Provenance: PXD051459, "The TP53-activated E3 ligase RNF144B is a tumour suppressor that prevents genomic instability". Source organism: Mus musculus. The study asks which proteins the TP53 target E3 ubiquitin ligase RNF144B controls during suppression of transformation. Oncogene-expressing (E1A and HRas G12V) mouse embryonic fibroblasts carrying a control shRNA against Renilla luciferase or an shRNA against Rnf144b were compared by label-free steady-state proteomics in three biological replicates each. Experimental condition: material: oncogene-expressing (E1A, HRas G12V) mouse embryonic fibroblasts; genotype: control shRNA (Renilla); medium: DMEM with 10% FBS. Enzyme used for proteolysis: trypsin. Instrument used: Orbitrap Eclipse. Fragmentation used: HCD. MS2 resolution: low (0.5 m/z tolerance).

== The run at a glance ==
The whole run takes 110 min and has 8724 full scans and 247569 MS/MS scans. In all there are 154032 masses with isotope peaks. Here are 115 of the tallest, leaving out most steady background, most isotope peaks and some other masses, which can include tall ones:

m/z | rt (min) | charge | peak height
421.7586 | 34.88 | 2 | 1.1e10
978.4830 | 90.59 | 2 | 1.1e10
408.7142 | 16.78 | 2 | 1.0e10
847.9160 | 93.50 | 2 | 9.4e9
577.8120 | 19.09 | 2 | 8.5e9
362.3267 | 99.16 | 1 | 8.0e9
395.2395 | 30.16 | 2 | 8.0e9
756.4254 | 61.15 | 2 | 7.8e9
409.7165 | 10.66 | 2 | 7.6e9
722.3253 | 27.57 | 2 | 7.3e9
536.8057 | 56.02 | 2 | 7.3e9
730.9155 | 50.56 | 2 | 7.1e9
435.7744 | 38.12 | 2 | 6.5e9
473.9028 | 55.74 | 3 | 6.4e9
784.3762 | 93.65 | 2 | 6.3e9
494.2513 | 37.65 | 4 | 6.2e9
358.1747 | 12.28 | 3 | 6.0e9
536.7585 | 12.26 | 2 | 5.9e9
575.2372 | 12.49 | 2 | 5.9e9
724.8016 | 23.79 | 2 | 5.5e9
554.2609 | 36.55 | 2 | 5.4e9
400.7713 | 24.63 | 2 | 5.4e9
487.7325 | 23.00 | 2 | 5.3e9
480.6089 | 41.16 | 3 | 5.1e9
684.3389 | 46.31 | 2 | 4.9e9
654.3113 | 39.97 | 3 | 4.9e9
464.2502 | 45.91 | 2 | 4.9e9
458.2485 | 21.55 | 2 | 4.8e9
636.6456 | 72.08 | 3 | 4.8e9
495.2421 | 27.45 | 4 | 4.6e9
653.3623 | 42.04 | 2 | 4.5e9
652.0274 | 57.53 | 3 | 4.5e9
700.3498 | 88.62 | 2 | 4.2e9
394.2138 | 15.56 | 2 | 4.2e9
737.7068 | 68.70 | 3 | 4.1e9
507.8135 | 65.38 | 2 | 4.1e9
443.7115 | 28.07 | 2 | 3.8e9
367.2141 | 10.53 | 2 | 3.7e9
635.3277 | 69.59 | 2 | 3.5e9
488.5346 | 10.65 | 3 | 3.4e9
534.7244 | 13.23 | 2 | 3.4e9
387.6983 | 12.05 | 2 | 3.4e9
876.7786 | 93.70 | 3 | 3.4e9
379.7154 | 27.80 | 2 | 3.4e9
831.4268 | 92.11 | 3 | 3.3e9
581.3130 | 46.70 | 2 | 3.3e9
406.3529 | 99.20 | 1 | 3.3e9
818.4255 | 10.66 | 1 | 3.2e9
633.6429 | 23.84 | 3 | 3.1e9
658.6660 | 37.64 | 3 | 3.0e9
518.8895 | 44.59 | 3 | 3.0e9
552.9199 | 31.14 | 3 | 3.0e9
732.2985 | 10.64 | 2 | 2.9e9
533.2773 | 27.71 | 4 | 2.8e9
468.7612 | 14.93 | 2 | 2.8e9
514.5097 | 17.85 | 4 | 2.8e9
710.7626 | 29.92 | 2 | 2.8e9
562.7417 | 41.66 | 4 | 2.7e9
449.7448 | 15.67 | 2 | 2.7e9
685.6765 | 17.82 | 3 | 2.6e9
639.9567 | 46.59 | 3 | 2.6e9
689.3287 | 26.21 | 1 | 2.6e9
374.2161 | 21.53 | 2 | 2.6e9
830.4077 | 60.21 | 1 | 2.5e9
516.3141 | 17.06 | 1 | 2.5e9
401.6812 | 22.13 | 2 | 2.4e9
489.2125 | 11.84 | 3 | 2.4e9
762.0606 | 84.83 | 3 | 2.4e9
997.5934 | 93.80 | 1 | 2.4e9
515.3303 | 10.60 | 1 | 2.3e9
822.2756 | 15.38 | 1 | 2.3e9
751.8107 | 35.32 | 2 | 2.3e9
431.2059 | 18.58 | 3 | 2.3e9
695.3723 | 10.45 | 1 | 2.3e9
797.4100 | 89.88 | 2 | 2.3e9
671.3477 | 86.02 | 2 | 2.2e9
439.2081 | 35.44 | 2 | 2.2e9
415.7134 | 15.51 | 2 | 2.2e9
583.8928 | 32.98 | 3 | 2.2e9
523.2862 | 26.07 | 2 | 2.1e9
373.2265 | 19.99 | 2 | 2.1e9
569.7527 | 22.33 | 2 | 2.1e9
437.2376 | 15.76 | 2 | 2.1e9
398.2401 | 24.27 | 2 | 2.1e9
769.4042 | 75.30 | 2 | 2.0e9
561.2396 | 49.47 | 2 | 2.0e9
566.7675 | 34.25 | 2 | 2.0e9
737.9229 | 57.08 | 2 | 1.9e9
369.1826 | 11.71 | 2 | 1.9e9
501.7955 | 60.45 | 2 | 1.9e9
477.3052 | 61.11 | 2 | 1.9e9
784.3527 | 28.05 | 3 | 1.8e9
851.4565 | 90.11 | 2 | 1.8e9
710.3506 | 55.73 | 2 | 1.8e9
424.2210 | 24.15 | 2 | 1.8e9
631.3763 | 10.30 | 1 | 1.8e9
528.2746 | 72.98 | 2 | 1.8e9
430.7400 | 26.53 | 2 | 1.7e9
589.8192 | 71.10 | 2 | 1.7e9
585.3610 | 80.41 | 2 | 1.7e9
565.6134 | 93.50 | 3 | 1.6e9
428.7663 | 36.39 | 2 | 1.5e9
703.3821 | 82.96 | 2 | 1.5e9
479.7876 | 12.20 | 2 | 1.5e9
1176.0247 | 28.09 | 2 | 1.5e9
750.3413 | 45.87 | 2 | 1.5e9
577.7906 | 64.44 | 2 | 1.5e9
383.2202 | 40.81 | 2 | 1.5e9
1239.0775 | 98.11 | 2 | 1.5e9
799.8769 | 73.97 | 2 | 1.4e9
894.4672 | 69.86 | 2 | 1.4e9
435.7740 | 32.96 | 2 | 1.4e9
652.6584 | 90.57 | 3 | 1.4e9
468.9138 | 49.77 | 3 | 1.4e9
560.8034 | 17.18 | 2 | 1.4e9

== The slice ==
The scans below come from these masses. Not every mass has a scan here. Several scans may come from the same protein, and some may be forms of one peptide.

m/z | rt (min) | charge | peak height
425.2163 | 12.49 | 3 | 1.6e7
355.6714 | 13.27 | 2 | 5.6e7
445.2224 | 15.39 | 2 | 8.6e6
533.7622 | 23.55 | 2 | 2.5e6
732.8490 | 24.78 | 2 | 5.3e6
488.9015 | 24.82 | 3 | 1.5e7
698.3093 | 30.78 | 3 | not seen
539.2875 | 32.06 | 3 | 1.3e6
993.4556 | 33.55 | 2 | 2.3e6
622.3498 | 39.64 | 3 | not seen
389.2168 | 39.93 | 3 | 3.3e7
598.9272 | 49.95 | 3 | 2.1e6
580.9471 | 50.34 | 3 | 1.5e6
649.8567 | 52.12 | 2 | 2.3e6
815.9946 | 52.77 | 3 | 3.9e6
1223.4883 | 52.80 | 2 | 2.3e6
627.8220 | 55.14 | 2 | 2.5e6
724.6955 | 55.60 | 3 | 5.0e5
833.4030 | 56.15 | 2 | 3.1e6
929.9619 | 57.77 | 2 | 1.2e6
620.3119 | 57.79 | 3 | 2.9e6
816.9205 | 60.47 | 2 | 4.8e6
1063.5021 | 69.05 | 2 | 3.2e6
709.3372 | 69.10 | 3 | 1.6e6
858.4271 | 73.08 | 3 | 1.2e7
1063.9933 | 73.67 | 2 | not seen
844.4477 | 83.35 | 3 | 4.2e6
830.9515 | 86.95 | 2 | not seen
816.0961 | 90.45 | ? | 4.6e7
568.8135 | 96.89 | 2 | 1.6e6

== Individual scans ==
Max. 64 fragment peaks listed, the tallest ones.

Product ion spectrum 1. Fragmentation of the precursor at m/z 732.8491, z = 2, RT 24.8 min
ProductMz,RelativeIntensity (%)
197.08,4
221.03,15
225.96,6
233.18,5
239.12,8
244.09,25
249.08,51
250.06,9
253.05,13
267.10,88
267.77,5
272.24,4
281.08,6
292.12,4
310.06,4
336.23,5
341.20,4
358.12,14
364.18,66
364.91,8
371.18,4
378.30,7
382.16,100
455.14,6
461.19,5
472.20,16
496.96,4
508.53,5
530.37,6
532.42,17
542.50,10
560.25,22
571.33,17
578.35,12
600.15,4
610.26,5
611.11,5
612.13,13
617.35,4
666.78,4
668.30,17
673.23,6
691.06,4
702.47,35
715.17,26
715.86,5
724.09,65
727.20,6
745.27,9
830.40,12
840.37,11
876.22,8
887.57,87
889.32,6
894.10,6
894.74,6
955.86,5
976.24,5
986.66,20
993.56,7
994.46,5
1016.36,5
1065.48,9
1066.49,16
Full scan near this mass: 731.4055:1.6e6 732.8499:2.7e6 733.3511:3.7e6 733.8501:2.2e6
Peak assignments: y2 (244.09); y3 (358.12); y4 (472.20); y5 (571.33); y6 (702.47); y7 (830.40); y8 (887.57); y9 (986.66); y10++ (542.50); y12++ (668.30); b2 (267.10); b3 (382.16); b5 (578.35); b9 (993.56); y3-NH3 (341.20); y4-NH3 (455.14); y10-NH3 (1066.49); b2-H2O (249.08); b3-H2O (364.18); b4-H2O (461.19); b5-H2O (560.25); b6-H2O (617.35); b7-H2O (745.27); a2 (239.12); parent-H2O++ (724.09); b9 13C (994.46)
Peptide: EHDPVGQMVNNPK
How sure: 0.99
Other candidates: n/a

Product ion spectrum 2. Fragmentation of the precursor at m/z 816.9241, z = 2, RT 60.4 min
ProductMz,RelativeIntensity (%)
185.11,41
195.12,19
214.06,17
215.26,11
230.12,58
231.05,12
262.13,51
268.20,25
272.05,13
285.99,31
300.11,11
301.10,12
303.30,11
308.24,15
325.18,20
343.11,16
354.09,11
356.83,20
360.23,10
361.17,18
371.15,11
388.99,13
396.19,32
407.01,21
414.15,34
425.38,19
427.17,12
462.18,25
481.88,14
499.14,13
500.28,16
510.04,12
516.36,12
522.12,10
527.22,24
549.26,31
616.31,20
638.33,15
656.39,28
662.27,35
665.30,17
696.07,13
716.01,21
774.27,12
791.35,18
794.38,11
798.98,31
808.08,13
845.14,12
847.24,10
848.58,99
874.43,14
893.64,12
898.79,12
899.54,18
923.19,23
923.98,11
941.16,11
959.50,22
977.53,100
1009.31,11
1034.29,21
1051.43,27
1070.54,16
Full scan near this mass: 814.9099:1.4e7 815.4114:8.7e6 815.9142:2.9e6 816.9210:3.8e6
Peak assignments: y2 (262.13); y3 (361.17); y4 (462.18); y5 (549.26); y6 (662.27); y7 (791.35); y8 (848.58); y9 (977.53); b2 (185.11); b3 (285.99); b4 (414.15); b5 (527.22); b6 (656.39); b3-H2O (268.20); b6-H2O (638.33); b4-H2O or y7++ (396.19); parent-H2O++ (808.08)
Peptide: ALTQLEEGELSTVDK
How sure: 0.90
Other candidates: n/a

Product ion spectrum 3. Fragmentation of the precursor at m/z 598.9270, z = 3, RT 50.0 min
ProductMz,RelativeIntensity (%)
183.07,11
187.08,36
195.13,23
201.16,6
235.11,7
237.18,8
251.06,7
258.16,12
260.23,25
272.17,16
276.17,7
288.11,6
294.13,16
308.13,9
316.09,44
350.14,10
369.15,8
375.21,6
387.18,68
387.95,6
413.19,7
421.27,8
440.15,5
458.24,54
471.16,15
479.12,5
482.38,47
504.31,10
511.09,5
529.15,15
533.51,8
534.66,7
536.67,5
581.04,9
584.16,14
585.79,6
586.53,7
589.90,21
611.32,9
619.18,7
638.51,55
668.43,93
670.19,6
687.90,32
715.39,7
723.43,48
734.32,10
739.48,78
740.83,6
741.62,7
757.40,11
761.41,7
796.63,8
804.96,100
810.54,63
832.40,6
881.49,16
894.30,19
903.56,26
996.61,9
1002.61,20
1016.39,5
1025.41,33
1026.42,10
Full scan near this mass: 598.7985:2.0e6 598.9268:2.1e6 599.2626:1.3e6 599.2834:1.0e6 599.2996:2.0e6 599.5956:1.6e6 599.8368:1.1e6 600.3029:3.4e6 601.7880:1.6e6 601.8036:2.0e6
Peak assignments: y2 (260.23); y3 (375.21); y4 (504.31); y5 (619.18); y6 (734.32); y7 (894.30); y8 (1025.41); y10++ (638.51); y11++ (687.90); y12++ (723.43); y13++ (804.96); b2 (187.08); b3 (350.14); b4 (421.27); y8 13C (1026.42)
Peptide: GEYAVHIMC(cam)DDEDIK
How sure: 0.99
Other candidates: n/a

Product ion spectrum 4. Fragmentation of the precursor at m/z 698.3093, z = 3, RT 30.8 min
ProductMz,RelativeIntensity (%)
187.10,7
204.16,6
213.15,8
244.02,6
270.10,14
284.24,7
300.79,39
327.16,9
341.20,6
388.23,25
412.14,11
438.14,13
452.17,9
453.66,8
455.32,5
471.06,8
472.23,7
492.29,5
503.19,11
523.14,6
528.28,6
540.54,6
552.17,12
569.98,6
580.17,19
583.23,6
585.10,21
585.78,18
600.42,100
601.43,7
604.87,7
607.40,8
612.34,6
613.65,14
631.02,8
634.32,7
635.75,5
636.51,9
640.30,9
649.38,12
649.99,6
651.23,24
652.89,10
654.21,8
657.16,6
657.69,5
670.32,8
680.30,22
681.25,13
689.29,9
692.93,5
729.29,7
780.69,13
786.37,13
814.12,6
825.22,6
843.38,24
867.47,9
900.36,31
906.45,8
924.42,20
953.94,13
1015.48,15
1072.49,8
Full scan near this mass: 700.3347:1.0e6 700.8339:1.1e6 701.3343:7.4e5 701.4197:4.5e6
Peak assignments: y4 (388.23); y5 (503.19); y6 (600.42); y6++ (300.79); y7 (729.29); y8 (786.37); y9 (843.38); y10 (900.36); y11 (1015.48); y12 (1072.49); y13++ (585.10); y14++ (613.65); b5 (452.17); b6 (580.17); b7 (651.23); b9 (867.47); b10 (924.42); b15++ (654.21); y6-NH3 (583.23); y14-H2O++ (604.87); y21-H2O++ (953.94); b7-NH3 (634.32); y6 13C (601.43)
Peptide: PAPDAQAESGPGDGGGEPDGGVR
How sure: 0.99
Other candidates: n/a

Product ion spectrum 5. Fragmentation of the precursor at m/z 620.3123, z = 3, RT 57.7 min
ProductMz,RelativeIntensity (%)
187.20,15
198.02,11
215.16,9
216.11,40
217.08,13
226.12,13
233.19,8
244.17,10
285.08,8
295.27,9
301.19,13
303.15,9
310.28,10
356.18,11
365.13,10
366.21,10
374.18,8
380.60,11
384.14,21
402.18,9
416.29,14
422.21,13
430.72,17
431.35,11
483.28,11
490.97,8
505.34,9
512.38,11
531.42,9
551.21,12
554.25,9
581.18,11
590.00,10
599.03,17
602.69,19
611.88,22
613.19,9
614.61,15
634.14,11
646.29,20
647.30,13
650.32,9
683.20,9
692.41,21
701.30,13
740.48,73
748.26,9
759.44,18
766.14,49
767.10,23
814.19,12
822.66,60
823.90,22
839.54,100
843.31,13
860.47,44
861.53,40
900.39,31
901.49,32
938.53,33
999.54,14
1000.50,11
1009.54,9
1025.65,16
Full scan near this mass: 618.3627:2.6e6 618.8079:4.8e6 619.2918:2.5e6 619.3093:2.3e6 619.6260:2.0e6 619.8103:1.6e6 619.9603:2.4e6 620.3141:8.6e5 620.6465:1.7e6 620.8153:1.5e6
Peak assignments: y2 (303.15); y3 (416.29); y4 (531.42); y5 (646.29); y6 (759.44); y7 (860.47); y7++ (430.72); b8 (843.31); b8++ (422.21); b9 (900.39); b11++ (551.21); b4 or b7++ (365.13); b10 or y9-NH3 (999.54); parent-H2O+++ (614.61)
Peptide: HGGLFSEDGVTLDDIRK
How sure: 0.99
Other candidates: n/a

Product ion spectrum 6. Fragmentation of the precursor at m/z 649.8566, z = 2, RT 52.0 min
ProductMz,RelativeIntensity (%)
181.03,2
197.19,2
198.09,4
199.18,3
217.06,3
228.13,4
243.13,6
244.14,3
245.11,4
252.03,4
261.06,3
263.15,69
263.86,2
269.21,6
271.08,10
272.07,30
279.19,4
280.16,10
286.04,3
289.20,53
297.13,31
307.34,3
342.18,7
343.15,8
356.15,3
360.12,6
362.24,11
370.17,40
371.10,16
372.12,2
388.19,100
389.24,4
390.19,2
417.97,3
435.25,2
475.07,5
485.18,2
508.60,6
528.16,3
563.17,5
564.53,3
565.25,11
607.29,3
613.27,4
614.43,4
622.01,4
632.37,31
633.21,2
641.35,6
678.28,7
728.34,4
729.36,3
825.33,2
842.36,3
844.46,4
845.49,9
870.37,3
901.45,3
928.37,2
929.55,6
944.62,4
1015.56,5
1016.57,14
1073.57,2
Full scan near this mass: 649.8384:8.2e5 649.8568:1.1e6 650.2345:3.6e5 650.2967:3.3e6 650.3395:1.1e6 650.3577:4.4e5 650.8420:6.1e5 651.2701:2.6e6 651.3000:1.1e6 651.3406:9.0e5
Peak assignments: y2 (272.07); y3 (343.15); b3 (243.13); b4 (356.15); b5 (485.18); b6 (613.27)
Peptide: GGQLEKLTEAPR
How sure: 0.50
Other candidates: GLLSSLDHTSIR 0.05
More than one sequence is compatible with the scan.

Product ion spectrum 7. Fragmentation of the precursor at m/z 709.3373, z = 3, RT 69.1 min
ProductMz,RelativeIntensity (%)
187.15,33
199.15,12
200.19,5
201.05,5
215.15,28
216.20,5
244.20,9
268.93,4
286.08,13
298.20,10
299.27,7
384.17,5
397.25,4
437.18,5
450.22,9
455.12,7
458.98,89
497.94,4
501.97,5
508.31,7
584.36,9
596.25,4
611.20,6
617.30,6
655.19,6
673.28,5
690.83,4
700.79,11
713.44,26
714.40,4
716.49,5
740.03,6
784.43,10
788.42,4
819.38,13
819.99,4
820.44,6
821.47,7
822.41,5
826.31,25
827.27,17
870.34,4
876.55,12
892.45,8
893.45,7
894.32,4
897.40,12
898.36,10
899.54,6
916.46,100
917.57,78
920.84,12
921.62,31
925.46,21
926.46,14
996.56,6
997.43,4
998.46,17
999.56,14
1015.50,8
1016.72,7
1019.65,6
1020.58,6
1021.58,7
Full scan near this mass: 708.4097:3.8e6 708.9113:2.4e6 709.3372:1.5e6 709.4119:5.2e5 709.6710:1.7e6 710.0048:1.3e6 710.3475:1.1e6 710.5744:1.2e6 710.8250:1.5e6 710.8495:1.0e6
Peak assignments: y2 (244.20); y8 (819.38); y9 (916.46); y9++ (458.98); y10 (1015.50); y10++ (508.31); y17++ (920.84); b2 (215.15); b3 (286.08); b9 (998.46); b14++ (740.03); b15-H2O++ (788.42); a2 (187.15)
Peptide: DVAPPMEEEIVPGNDTTSPK
How sure: 0.99
Other candidates: n/a

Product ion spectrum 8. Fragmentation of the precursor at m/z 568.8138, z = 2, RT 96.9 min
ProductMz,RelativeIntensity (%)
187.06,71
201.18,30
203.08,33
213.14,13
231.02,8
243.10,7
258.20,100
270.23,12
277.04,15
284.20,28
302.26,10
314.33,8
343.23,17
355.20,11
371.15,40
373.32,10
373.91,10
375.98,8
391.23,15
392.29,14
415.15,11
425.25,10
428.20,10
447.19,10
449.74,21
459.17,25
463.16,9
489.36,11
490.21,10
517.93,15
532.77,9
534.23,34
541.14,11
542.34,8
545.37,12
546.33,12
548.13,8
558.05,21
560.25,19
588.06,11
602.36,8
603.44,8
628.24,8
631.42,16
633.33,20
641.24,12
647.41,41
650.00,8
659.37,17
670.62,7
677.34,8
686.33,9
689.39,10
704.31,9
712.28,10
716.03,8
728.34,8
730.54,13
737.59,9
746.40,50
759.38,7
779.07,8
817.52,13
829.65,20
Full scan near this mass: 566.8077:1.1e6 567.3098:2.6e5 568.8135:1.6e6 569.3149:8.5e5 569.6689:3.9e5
Peak assignments: y2 (203.08); y4 (391.23); b2 (187.06); b3 (258.20); b4 (371.15); b5 (534.23); b6 (647.41); b7 (746.40); b7-H2O (728.34); a4 (343.23)
Peptide: DAAIYLVTSLA
How sure: 0.99
Other candidates: n/a

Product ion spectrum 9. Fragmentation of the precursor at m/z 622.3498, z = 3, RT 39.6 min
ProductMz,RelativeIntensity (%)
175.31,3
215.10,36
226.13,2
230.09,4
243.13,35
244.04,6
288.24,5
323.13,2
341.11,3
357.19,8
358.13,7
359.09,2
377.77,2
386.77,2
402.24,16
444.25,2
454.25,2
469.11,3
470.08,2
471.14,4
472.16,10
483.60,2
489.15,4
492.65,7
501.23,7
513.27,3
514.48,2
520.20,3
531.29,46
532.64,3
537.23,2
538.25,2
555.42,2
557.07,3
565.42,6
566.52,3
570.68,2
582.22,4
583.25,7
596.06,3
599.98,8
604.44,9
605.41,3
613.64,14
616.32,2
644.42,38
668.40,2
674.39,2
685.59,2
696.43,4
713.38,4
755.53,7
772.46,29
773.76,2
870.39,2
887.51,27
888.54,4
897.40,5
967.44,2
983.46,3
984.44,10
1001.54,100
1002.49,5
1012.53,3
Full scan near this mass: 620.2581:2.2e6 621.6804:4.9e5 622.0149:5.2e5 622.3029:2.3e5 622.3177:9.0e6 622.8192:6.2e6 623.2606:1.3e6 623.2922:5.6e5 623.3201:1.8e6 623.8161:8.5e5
Peak assignments: no ion series assigned
Peptide: none found

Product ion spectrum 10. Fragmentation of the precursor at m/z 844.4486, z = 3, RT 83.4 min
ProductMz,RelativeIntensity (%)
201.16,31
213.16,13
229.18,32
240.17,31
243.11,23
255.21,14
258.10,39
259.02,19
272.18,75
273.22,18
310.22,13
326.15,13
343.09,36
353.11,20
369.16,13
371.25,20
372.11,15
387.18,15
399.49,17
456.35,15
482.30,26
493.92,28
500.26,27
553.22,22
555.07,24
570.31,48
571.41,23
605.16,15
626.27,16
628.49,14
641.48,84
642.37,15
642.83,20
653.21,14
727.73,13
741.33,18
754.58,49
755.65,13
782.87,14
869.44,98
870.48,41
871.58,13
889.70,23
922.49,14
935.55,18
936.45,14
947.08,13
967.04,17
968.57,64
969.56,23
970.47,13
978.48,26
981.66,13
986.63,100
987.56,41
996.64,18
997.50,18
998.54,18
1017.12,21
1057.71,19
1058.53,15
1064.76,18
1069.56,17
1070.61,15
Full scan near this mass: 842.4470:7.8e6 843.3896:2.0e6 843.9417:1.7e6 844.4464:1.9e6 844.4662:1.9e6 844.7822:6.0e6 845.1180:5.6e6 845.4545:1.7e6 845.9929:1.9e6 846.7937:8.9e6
Peak assignments: y2 (272.18); y4 (456.35); y5 (570.31); y6 (641.48); y7 (754.58); y8 (869.44); y9 (968.57); b2 (258.10); b3 (371.25); b4 (500.26); b9 (996.64); b14++ (782.87); b16++ (889.70); b18++ (981.66); y3-NH3 (326.15); b2-H2O (240.17); b9-H2O (978.48); y3 or a3 (343.09); y5 13C (571.41); y7 13C (755.65); y8 13C (870.48); y9 13C (969.56)
Peptide: EQLEAAKPEPVIEEVDLANLAPR
How sure: 0.99
Other candidates: n/a

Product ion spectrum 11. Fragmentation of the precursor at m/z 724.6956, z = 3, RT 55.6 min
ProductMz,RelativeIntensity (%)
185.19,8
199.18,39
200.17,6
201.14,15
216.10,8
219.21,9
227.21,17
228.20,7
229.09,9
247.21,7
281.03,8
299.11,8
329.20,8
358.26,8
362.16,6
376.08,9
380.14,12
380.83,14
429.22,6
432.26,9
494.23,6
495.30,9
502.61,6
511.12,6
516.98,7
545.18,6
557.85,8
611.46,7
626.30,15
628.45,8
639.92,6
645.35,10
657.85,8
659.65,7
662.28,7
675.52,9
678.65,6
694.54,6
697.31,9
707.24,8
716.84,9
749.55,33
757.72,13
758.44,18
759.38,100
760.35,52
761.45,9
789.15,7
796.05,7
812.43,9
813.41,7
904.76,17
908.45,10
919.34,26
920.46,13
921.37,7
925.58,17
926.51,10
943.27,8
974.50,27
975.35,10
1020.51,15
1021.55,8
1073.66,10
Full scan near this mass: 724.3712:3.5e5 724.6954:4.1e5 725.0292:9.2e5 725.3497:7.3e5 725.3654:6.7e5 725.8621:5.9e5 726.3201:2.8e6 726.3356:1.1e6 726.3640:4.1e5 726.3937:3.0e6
Peak assignments: y6 (662.28); y7 (759.38); y8 (919.34); y9 (1020.51); b2 (227.21); b9 (812.43); b10 (925.58); y6-NH3 (645.35); a2 (199.18); y7 13C (760.35); y8 13C (920.46); b10 13C (926.51); y9 13C (1021.55)
Peptide: LISSGAEPGILNTC(cam)PSSNQAR
How sure: 0.90
Other candidates: n/a

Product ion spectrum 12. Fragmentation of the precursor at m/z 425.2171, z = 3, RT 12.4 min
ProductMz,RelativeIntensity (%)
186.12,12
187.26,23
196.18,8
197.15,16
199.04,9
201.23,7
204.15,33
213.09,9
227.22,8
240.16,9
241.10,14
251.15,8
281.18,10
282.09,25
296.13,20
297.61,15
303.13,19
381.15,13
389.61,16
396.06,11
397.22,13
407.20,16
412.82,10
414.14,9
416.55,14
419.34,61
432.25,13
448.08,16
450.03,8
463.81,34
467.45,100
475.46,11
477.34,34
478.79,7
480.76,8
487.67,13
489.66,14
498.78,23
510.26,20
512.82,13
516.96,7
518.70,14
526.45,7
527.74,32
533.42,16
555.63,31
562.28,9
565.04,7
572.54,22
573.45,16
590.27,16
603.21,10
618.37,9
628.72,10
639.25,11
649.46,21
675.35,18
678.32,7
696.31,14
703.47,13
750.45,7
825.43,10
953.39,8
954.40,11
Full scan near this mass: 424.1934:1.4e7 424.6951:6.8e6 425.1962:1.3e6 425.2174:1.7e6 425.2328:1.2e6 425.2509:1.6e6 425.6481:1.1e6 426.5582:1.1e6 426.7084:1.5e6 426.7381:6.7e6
Peak assignments: y2 (204.15); y3 (303.13); y4 (432.25); y5++ (281.18); y6 (618.37); y9++ (516.96); y2-H2O (186.12); b3-NH3 (381.15); b4-NH3 (510.26); b7-H2O++ (412.82); b8-H2O (953.39); b8-H2O++ (477.34); parent-H2O+++ (419.34)
Peptide: QLREEGEEVGK
How sure: 0.99
Other candidates: n/a

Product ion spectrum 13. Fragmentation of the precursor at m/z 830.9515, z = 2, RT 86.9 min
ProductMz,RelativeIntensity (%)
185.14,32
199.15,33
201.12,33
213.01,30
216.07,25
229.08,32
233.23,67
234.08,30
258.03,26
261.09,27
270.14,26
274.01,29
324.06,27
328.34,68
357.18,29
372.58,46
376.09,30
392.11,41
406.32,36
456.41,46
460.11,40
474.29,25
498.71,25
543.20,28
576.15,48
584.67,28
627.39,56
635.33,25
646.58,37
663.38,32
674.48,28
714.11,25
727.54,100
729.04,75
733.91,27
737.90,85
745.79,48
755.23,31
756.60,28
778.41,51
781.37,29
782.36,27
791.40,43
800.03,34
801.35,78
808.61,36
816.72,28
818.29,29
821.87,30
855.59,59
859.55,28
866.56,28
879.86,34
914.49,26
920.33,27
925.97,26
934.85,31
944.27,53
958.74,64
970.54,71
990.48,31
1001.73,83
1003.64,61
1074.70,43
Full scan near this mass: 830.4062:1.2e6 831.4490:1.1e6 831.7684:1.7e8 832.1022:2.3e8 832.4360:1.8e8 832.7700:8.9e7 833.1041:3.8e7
Peak assignments: y4 (406.32); y6 (576.15); y11 (1003.64); b2 (213.01); b3 (328.34); a2 (185.14); y9 or b9 (859.55); parent-H2O++ (821.87)
Peptide: VLDLGC(cam)GSGLLGITASK
How sure: 0.90
Other candidates: n/a

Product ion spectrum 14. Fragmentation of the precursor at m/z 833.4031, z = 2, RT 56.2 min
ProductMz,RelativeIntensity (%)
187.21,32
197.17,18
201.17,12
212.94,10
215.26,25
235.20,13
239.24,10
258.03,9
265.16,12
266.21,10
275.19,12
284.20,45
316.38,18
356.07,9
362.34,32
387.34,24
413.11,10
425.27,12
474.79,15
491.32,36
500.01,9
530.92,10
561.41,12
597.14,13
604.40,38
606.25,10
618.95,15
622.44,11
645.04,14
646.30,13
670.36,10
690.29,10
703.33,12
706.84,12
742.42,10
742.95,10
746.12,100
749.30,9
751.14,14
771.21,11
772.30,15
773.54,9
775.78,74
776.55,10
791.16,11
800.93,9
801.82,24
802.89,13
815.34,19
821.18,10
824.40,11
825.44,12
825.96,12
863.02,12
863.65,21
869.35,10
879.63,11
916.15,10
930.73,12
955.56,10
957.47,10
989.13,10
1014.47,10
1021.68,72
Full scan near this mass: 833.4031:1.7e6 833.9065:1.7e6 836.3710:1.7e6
Peak assignments: y2 (275.19); y3 (362.34); y4 (491.32); y5 (604.40); y6 (703.33); y7 (863.65); y9 (1021.68); b2 (215.26); b2-H2O (197.17); b3-H2O (284.20); a2 (187.21); a4 (387.34); parent-H2O++ (824.40)
Peptide: LTSLDDGTC(cam)VLESQK
How sure: 0.99
Other candidates: n/a

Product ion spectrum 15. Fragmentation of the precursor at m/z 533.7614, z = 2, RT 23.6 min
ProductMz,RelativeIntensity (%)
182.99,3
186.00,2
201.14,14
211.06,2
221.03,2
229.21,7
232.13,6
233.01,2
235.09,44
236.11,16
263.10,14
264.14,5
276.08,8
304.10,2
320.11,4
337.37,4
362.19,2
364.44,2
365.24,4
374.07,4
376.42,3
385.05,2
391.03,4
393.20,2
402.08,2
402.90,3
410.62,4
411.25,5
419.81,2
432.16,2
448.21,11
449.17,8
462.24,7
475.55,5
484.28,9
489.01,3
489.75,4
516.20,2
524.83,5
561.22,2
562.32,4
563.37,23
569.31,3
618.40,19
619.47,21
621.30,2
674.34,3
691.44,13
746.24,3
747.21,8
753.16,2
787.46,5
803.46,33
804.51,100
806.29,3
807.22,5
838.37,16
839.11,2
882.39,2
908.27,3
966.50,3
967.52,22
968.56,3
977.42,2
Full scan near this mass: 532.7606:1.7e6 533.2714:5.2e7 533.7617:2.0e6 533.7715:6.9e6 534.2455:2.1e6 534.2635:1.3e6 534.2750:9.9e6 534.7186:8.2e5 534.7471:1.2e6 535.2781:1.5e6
Peak assignments: y2 (232.13); y4 (448.21); y6 (618.40); y7 (747.21); y8 (804.51); y9 (967.52); y9++ (484.28); b2 (263.10); b3 (320.11); b6 (619.47); b4-NH3 (432.16); a2 (235.09); y9 13C (968.56)
Peptide: VYGQ(deam)GLSEGR
How sure: 0.85
Other candidates: n/a

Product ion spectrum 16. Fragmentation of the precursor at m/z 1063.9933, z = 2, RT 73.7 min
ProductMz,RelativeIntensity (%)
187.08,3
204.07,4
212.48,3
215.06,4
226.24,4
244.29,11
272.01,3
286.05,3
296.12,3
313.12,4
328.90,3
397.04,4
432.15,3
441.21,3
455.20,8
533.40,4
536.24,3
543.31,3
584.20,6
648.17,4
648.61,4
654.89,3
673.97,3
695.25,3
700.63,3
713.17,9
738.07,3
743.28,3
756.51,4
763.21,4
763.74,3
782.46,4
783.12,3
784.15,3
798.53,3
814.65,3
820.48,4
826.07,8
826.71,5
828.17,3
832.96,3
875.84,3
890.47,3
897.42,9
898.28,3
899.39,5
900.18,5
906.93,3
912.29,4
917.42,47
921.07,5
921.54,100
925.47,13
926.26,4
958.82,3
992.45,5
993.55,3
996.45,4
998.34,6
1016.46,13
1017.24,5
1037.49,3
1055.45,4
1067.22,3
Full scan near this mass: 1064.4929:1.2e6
Relative to scan 7, the neutral mass is about 0.98 Da heavier. Recurring here: scan 7's b2, b3 and y2.
Peak assignments: y2 (244.29); y4 (432.15); y5 (533.40); y7 (763.21); y8 (820.48); y9 (917.42); y10 (1016.46); y17++ (921.54); b2 (215.06); b3 (286.05); y2-H2O (226.24); y9-H2O (899.39); a2 (187.08)
Peptide: DVAPPMEEEIVPGN(deam)DTTSPK
How sure: 0.98
Other candidates: n/a

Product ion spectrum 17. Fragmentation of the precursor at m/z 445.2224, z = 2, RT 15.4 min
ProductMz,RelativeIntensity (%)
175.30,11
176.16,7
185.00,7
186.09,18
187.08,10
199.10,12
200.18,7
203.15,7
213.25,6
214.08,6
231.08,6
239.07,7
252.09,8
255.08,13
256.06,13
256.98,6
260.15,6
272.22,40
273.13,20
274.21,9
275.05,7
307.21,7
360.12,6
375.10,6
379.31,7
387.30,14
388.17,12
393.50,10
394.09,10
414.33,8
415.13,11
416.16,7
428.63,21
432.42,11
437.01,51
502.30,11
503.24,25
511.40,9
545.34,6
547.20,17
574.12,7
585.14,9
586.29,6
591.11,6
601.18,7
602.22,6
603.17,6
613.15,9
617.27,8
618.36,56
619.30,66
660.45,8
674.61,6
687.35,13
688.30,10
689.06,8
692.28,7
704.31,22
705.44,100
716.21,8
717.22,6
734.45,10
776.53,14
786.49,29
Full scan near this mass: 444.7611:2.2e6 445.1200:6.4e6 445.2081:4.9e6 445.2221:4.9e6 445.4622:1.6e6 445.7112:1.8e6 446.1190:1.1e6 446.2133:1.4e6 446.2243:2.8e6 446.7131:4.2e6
Peak assignments: y1 (175.30); y4 (547.20); y5 (618.36); y6 (705.44); b3 (272.22); y6-H2O or a7 (687.35)
Peptide: AISAENER
How sure: 0.95
Other candidates: n/a

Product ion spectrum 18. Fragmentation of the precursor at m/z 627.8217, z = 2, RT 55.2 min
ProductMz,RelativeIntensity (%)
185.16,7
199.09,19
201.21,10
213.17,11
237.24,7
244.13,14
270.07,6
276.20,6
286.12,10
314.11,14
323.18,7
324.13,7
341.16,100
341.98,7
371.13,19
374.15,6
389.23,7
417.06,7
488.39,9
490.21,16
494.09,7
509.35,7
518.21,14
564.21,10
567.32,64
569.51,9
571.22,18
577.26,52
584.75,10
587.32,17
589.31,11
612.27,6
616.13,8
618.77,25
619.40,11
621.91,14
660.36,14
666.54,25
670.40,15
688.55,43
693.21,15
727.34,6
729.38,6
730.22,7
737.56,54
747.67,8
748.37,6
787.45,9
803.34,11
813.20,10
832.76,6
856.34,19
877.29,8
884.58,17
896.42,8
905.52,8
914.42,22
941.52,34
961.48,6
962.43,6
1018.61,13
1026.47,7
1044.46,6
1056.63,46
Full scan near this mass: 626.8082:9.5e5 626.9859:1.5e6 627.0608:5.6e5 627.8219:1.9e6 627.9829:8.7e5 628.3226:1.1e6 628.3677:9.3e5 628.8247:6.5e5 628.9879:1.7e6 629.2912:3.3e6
Peak assignments: y2 (244.13); y3 (341.16); y5 (567.32); y7 (737.56); y8 (884.58); y9 (941.52); y10 (1056.63); y11++ (577.26); b2 (199.09); b3 (314.11); b4 (371.13); b5 (518.21); b6 (589.31); b9 (914.42); y3-H2O (323.18); y3-NH3 (324.13); b6-H2O (571.22); b7-H2O (670.40); b9-H2O (896.42); a3 (286.12); a5 (490.21); a7 (660.36); parent-H2O++ (618.77)
Peptide: TPDGFAVPEPPK
How sure: 0.99
Other candidates: n/a

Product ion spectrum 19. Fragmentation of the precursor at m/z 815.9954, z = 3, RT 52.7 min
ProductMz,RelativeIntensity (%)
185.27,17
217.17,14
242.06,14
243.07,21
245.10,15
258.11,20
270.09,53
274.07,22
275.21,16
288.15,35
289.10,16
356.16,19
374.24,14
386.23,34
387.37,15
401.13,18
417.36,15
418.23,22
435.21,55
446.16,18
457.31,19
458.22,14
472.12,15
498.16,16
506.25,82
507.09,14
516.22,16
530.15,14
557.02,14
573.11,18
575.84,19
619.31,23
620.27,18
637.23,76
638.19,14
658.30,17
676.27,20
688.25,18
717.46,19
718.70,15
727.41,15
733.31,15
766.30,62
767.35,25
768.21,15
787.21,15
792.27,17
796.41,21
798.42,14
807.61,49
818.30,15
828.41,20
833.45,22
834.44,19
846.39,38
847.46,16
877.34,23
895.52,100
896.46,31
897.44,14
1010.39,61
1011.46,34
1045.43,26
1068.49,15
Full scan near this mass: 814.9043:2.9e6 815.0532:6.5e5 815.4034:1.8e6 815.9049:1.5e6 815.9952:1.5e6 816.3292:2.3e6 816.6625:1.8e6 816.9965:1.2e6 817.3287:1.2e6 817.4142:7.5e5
Peak assignments: y2 (275.21); y3 (435.21); y4 (506.25); y5 (637.23); y6 (766.30); y7 (895.52); y8 (1010.39); b3 (288.15); b4 (401.13); b5 (516.22); b6 (676.27); b7 (733.31); b8 (846.39); y2-NH3 (258.11); b3-H2O (270.09); b6-H2O (658.30); y5-H2O or y11-H2O++ (619.31); y4 13C (507.09); y5 13C (638.19); y6 13C (767.35); b8 13C (847.46); y7 13C (896.46); y8 13C (1011.46)
Peptide: GTELDC(cam)GIETDSGTDEEMAC(cam)QK
How sure: 0.99
Other candidates: n/a

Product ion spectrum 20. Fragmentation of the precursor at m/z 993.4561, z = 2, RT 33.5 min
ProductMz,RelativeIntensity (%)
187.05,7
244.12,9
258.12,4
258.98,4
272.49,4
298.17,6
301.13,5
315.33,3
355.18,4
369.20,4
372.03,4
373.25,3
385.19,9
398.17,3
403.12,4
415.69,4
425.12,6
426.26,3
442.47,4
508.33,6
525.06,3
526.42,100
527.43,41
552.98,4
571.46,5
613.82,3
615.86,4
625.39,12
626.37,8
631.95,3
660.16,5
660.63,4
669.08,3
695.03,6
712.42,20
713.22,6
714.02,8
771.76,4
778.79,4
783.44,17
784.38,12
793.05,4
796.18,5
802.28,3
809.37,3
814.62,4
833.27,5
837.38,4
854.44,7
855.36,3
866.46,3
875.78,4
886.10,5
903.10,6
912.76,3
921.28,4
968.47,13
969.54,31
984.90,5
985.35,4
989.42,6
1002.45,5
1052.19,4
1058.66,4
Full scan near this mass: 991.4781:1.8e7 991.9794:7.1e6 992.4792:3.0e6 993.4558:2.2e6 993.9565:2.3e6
Peak assignments: y2 (244.12); y3 (301.13); y6 (526.42); y7 (625.39); y8 (712.42); y9 (783.44); y10 (854.44); y12 (968.47); b4 (403.12); b7 (660.16); y4-NH3 (355.18); y6-H2O (508.33); y10-NH3 (837.38); b4-H2O (385.19); y6 13C (527.43); y10 13C (855.36)
Peptide: SEGEGEAATADGGAASVPGAGPK
How sure: 0.99
Other candidates: n/a

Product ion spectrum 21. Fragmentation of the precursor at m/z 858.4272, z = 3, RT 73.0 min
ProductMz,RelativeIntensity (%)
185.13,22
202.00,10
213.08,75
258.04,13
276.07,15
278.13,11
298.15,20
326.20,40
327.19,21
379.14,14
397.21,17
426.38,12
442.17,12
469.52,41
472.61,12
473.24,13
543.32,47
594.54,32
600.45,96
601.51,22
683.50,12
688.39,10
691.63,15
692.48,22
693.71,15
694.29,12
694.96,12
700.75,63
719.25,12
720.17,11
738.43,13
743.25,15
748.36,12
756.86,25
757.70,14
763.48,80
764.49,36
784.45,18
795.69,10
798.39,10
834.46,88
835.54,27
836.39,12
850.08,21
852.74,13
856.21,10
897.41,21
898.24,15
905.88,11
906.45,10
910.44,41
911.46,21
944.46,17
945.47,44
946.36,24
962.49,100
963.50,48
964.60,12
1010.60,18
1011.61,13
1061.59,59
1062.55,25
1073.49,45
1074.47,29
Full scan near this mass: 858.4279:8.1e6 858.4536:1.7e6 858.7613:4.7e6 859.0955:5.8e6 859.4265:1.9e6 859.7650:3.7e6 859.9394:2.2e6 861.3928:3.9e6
Peak assignments: y2 (276.07); y5 (543.32); y6 (600.45); y7 (763.48); y8 (834.46); y9 (962.49); y10 (1061.59); b7 (738.43); b9 (910.44); b10 (1073.49); b11++ (594.54); b13++ (700.75); b14++ (756.86); b17++ (905.88); y9-H2O (944.46); y9-NH3 (945.47); parent-H2O+++ (852.74); y6 13C (601.51); y7 13C (764.49); y8 13C (835.54); b9 13C (911.46); y9-NH3 13C (946.36); y9 13C (963.50); y10 13C (1062.55); b10 13C (1074.47)
Peptide: AFIHPATGDYNPDLVQAYGPGLEK
How sure: 0.99
Other candidates: n/a

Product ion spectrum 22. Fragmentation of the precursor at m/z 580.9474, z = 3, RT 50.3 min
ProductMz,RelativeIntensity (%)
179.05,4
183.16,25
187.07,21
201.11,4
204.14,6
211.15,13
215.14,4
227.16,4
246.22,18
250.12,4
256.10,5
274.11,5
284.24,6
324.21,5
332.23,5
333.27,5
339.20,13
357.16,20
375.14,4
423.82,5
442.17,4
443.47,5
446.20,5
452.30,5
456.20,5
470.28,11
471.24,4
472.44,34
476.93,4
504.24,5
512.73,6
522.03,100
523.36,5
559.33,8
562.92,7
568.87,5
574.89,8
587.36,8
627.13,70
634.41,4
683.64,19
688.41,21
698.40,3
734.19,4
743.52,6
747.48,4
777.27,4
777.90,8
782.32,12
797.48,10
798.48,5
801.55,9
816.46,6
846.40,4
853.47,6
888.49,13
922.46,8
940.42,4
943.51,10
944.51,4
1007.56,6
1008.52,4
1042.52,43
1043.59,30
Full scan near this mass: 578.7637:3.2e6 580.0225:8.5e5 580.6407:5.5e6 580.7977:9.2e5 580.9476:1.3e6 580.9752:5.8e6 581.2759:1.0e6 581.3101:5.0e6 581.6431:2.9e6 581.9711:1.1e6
Peak assignments: y2 (246.22); y3 (375.14); b2 (215.14); b5 (472.44); b7 (782.32); b9++ (512.73); b11++ (627.13); b12++ (683.64); y3-H2O (357.16); y4-H2O (470.28); y6-H2O (698.40); a2 (187.07); y4-H2O 13C (471.24)
Peptide: DVDAAYM(ox)NKVELEAR picked at isotope +1
How sure: 0.95
Other candidates: n/a

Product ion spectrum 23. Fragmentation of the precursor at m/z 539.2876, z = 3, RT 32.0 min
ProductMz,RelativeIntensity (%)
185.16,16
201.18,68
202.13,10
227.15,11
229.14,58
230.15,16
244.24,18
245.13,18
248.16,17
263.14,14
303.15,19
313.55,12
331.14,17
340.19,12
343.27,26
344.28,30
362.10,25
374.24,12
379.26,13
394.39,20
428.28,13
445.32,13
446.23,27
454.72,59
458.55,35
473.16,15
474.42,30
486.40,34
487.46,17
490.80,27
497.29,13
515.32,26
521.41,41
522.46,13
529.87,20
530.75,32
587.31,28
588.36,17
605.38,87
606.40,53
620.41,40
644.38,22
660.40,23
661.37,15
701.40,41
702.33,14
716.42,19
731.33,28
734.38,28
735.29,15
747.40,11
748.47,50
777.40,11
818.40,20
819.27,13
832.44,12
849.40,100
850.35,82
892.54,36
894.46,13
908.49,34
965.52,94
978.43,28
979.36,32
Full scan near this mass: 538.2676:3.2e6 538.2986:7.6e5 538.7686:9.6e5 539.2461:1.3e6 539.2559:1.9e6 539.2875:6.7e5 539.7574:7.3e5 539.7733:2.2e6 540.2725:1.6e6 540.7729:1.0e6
Peak assignments: y3 (343.27); y4 (474.42); y6 (660.40); y7 (731.33); y8 (818.40); y9++ (458.55); b4 (428.28); b5 (515.32); b7 (701.40); b5-H2O (497.29); b6 or y13++ (644.38); b7 13C (702.33); y8 13C (819.27)
Peptide: RATVSEGPSASVMPVK
How sure: 0.99
Other candidates: n/a

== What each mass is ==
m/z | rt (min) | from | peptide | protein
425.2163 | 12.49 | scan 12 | QLREEGEEVGK | Ccdc12
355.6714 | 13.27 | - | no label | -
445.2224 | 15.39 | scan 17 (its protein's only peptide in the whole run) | AISAENER | Dync2i1 (rests on one peptide)
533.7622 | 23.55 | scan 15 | VYGQ(deam)GLSEGR | Flnb
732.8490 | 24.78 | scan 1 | EHDPVGQMVNNPK | Cse1l
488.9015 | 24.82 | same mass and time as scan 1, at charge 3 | EHDPVGQMVNNPK | Cse1l
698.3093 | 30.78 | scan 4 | PAPDAQAESGPGDGGGEPDGGVR | Larp1
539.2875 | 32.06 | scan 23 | RATVSEGPSASVMPVK | Pip5k1a
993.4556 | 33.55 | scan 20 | SEGEGEAATADGGAASVPGAGPK | Babam1
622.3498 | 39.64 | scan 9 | no label | -
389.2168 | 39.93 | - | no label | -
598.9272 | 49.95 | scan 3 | GEYAVHIMC(cam)DDEDIK | Flnb
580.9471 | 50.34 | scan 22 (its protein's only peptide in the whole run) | DVDAAYM(ox)NKVELEAR picked at isotope +1 | Krt5 (or a close relative), a contaminant (rests on one peptide)
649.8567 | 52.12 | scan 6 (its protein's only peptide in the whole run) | GGQLEKLTEAPR (uncertain) | Trpm5, if the peptide is right (rests on one peptide)
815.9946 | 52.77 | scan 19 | GTELDC(cam)GIETDSGTDEEMAC(cam)QK | Casp3
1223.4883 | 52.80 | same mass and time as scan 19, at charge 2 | GTELDC(cam)GIETDSGTDEEMAC(cam)QK | Casp3
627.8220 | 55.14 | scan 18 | TPDGFAVPEPPK | Ddx42
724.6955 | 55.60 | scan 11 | LISSGAEPGILNTC(cam)PSSNQAR | Nedd1
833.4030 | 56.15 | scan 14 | LTSLDDGTC(cam)VLESQK | Mettl18
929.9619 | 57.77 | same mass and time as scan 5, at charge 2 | HGGLFSEDGVTLDDIRK | Ppp5c
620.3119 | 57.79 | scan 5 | HGGLFSEDGVTLDDIRK | Ppp5c
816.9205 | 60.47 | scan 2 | ALTQLEEGELSTVDK | P4ha1
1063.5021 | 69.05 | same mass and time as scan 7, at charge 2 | DVAPPMEEEIVPGNDTTSPK | Map4
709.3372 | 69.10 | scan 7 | DVAPPMEEEIVPGNDTTSPK | Map4
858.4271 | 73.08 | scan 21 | AFIHPATGDYNPDLVQAYGPGLEK | Flnb
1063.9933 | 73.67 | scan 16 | DVAPPMEEEIVPGN(deam)DTTSPK | Map4
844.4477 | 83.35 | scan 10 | EQLEAAKPEPVIEEVDLANLAPR | Ccdc12
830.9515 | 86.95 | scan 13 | VLDLGC(cam)GSGLLGITASK | Mettl18
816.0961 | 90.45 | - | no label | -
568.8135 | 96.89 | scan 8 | DAAIYLVTSLA | Cse1l

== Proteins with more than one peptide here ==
- Scans 1 and 8: 2 peptides of Exportin-2 (Cse1l, Q9ERK4). These scans cover residues 428-438 and 913-925 of its 971 residues.
- Scans 3, 15 and 21: 3 peptides of Filamin-B (Flnb, Q80X90). These scans cover residues 614-628, 634-657 and 2007-2016 of its 2602 residues.
- Scans 10 and 12: 2 peptides of Coiled-coil domain-containing protein 12 (Ccdc12, Q8R344). These scans cover residues 43-53 and 88-110 of its 166 residues.
- Scans 13 and 14: 2 peptides of Histidine protein methyltransferase 1 homolog (Mettl18, Q9CZ09). These scans cover residues 17-31 and 181-197 of its 362 residues.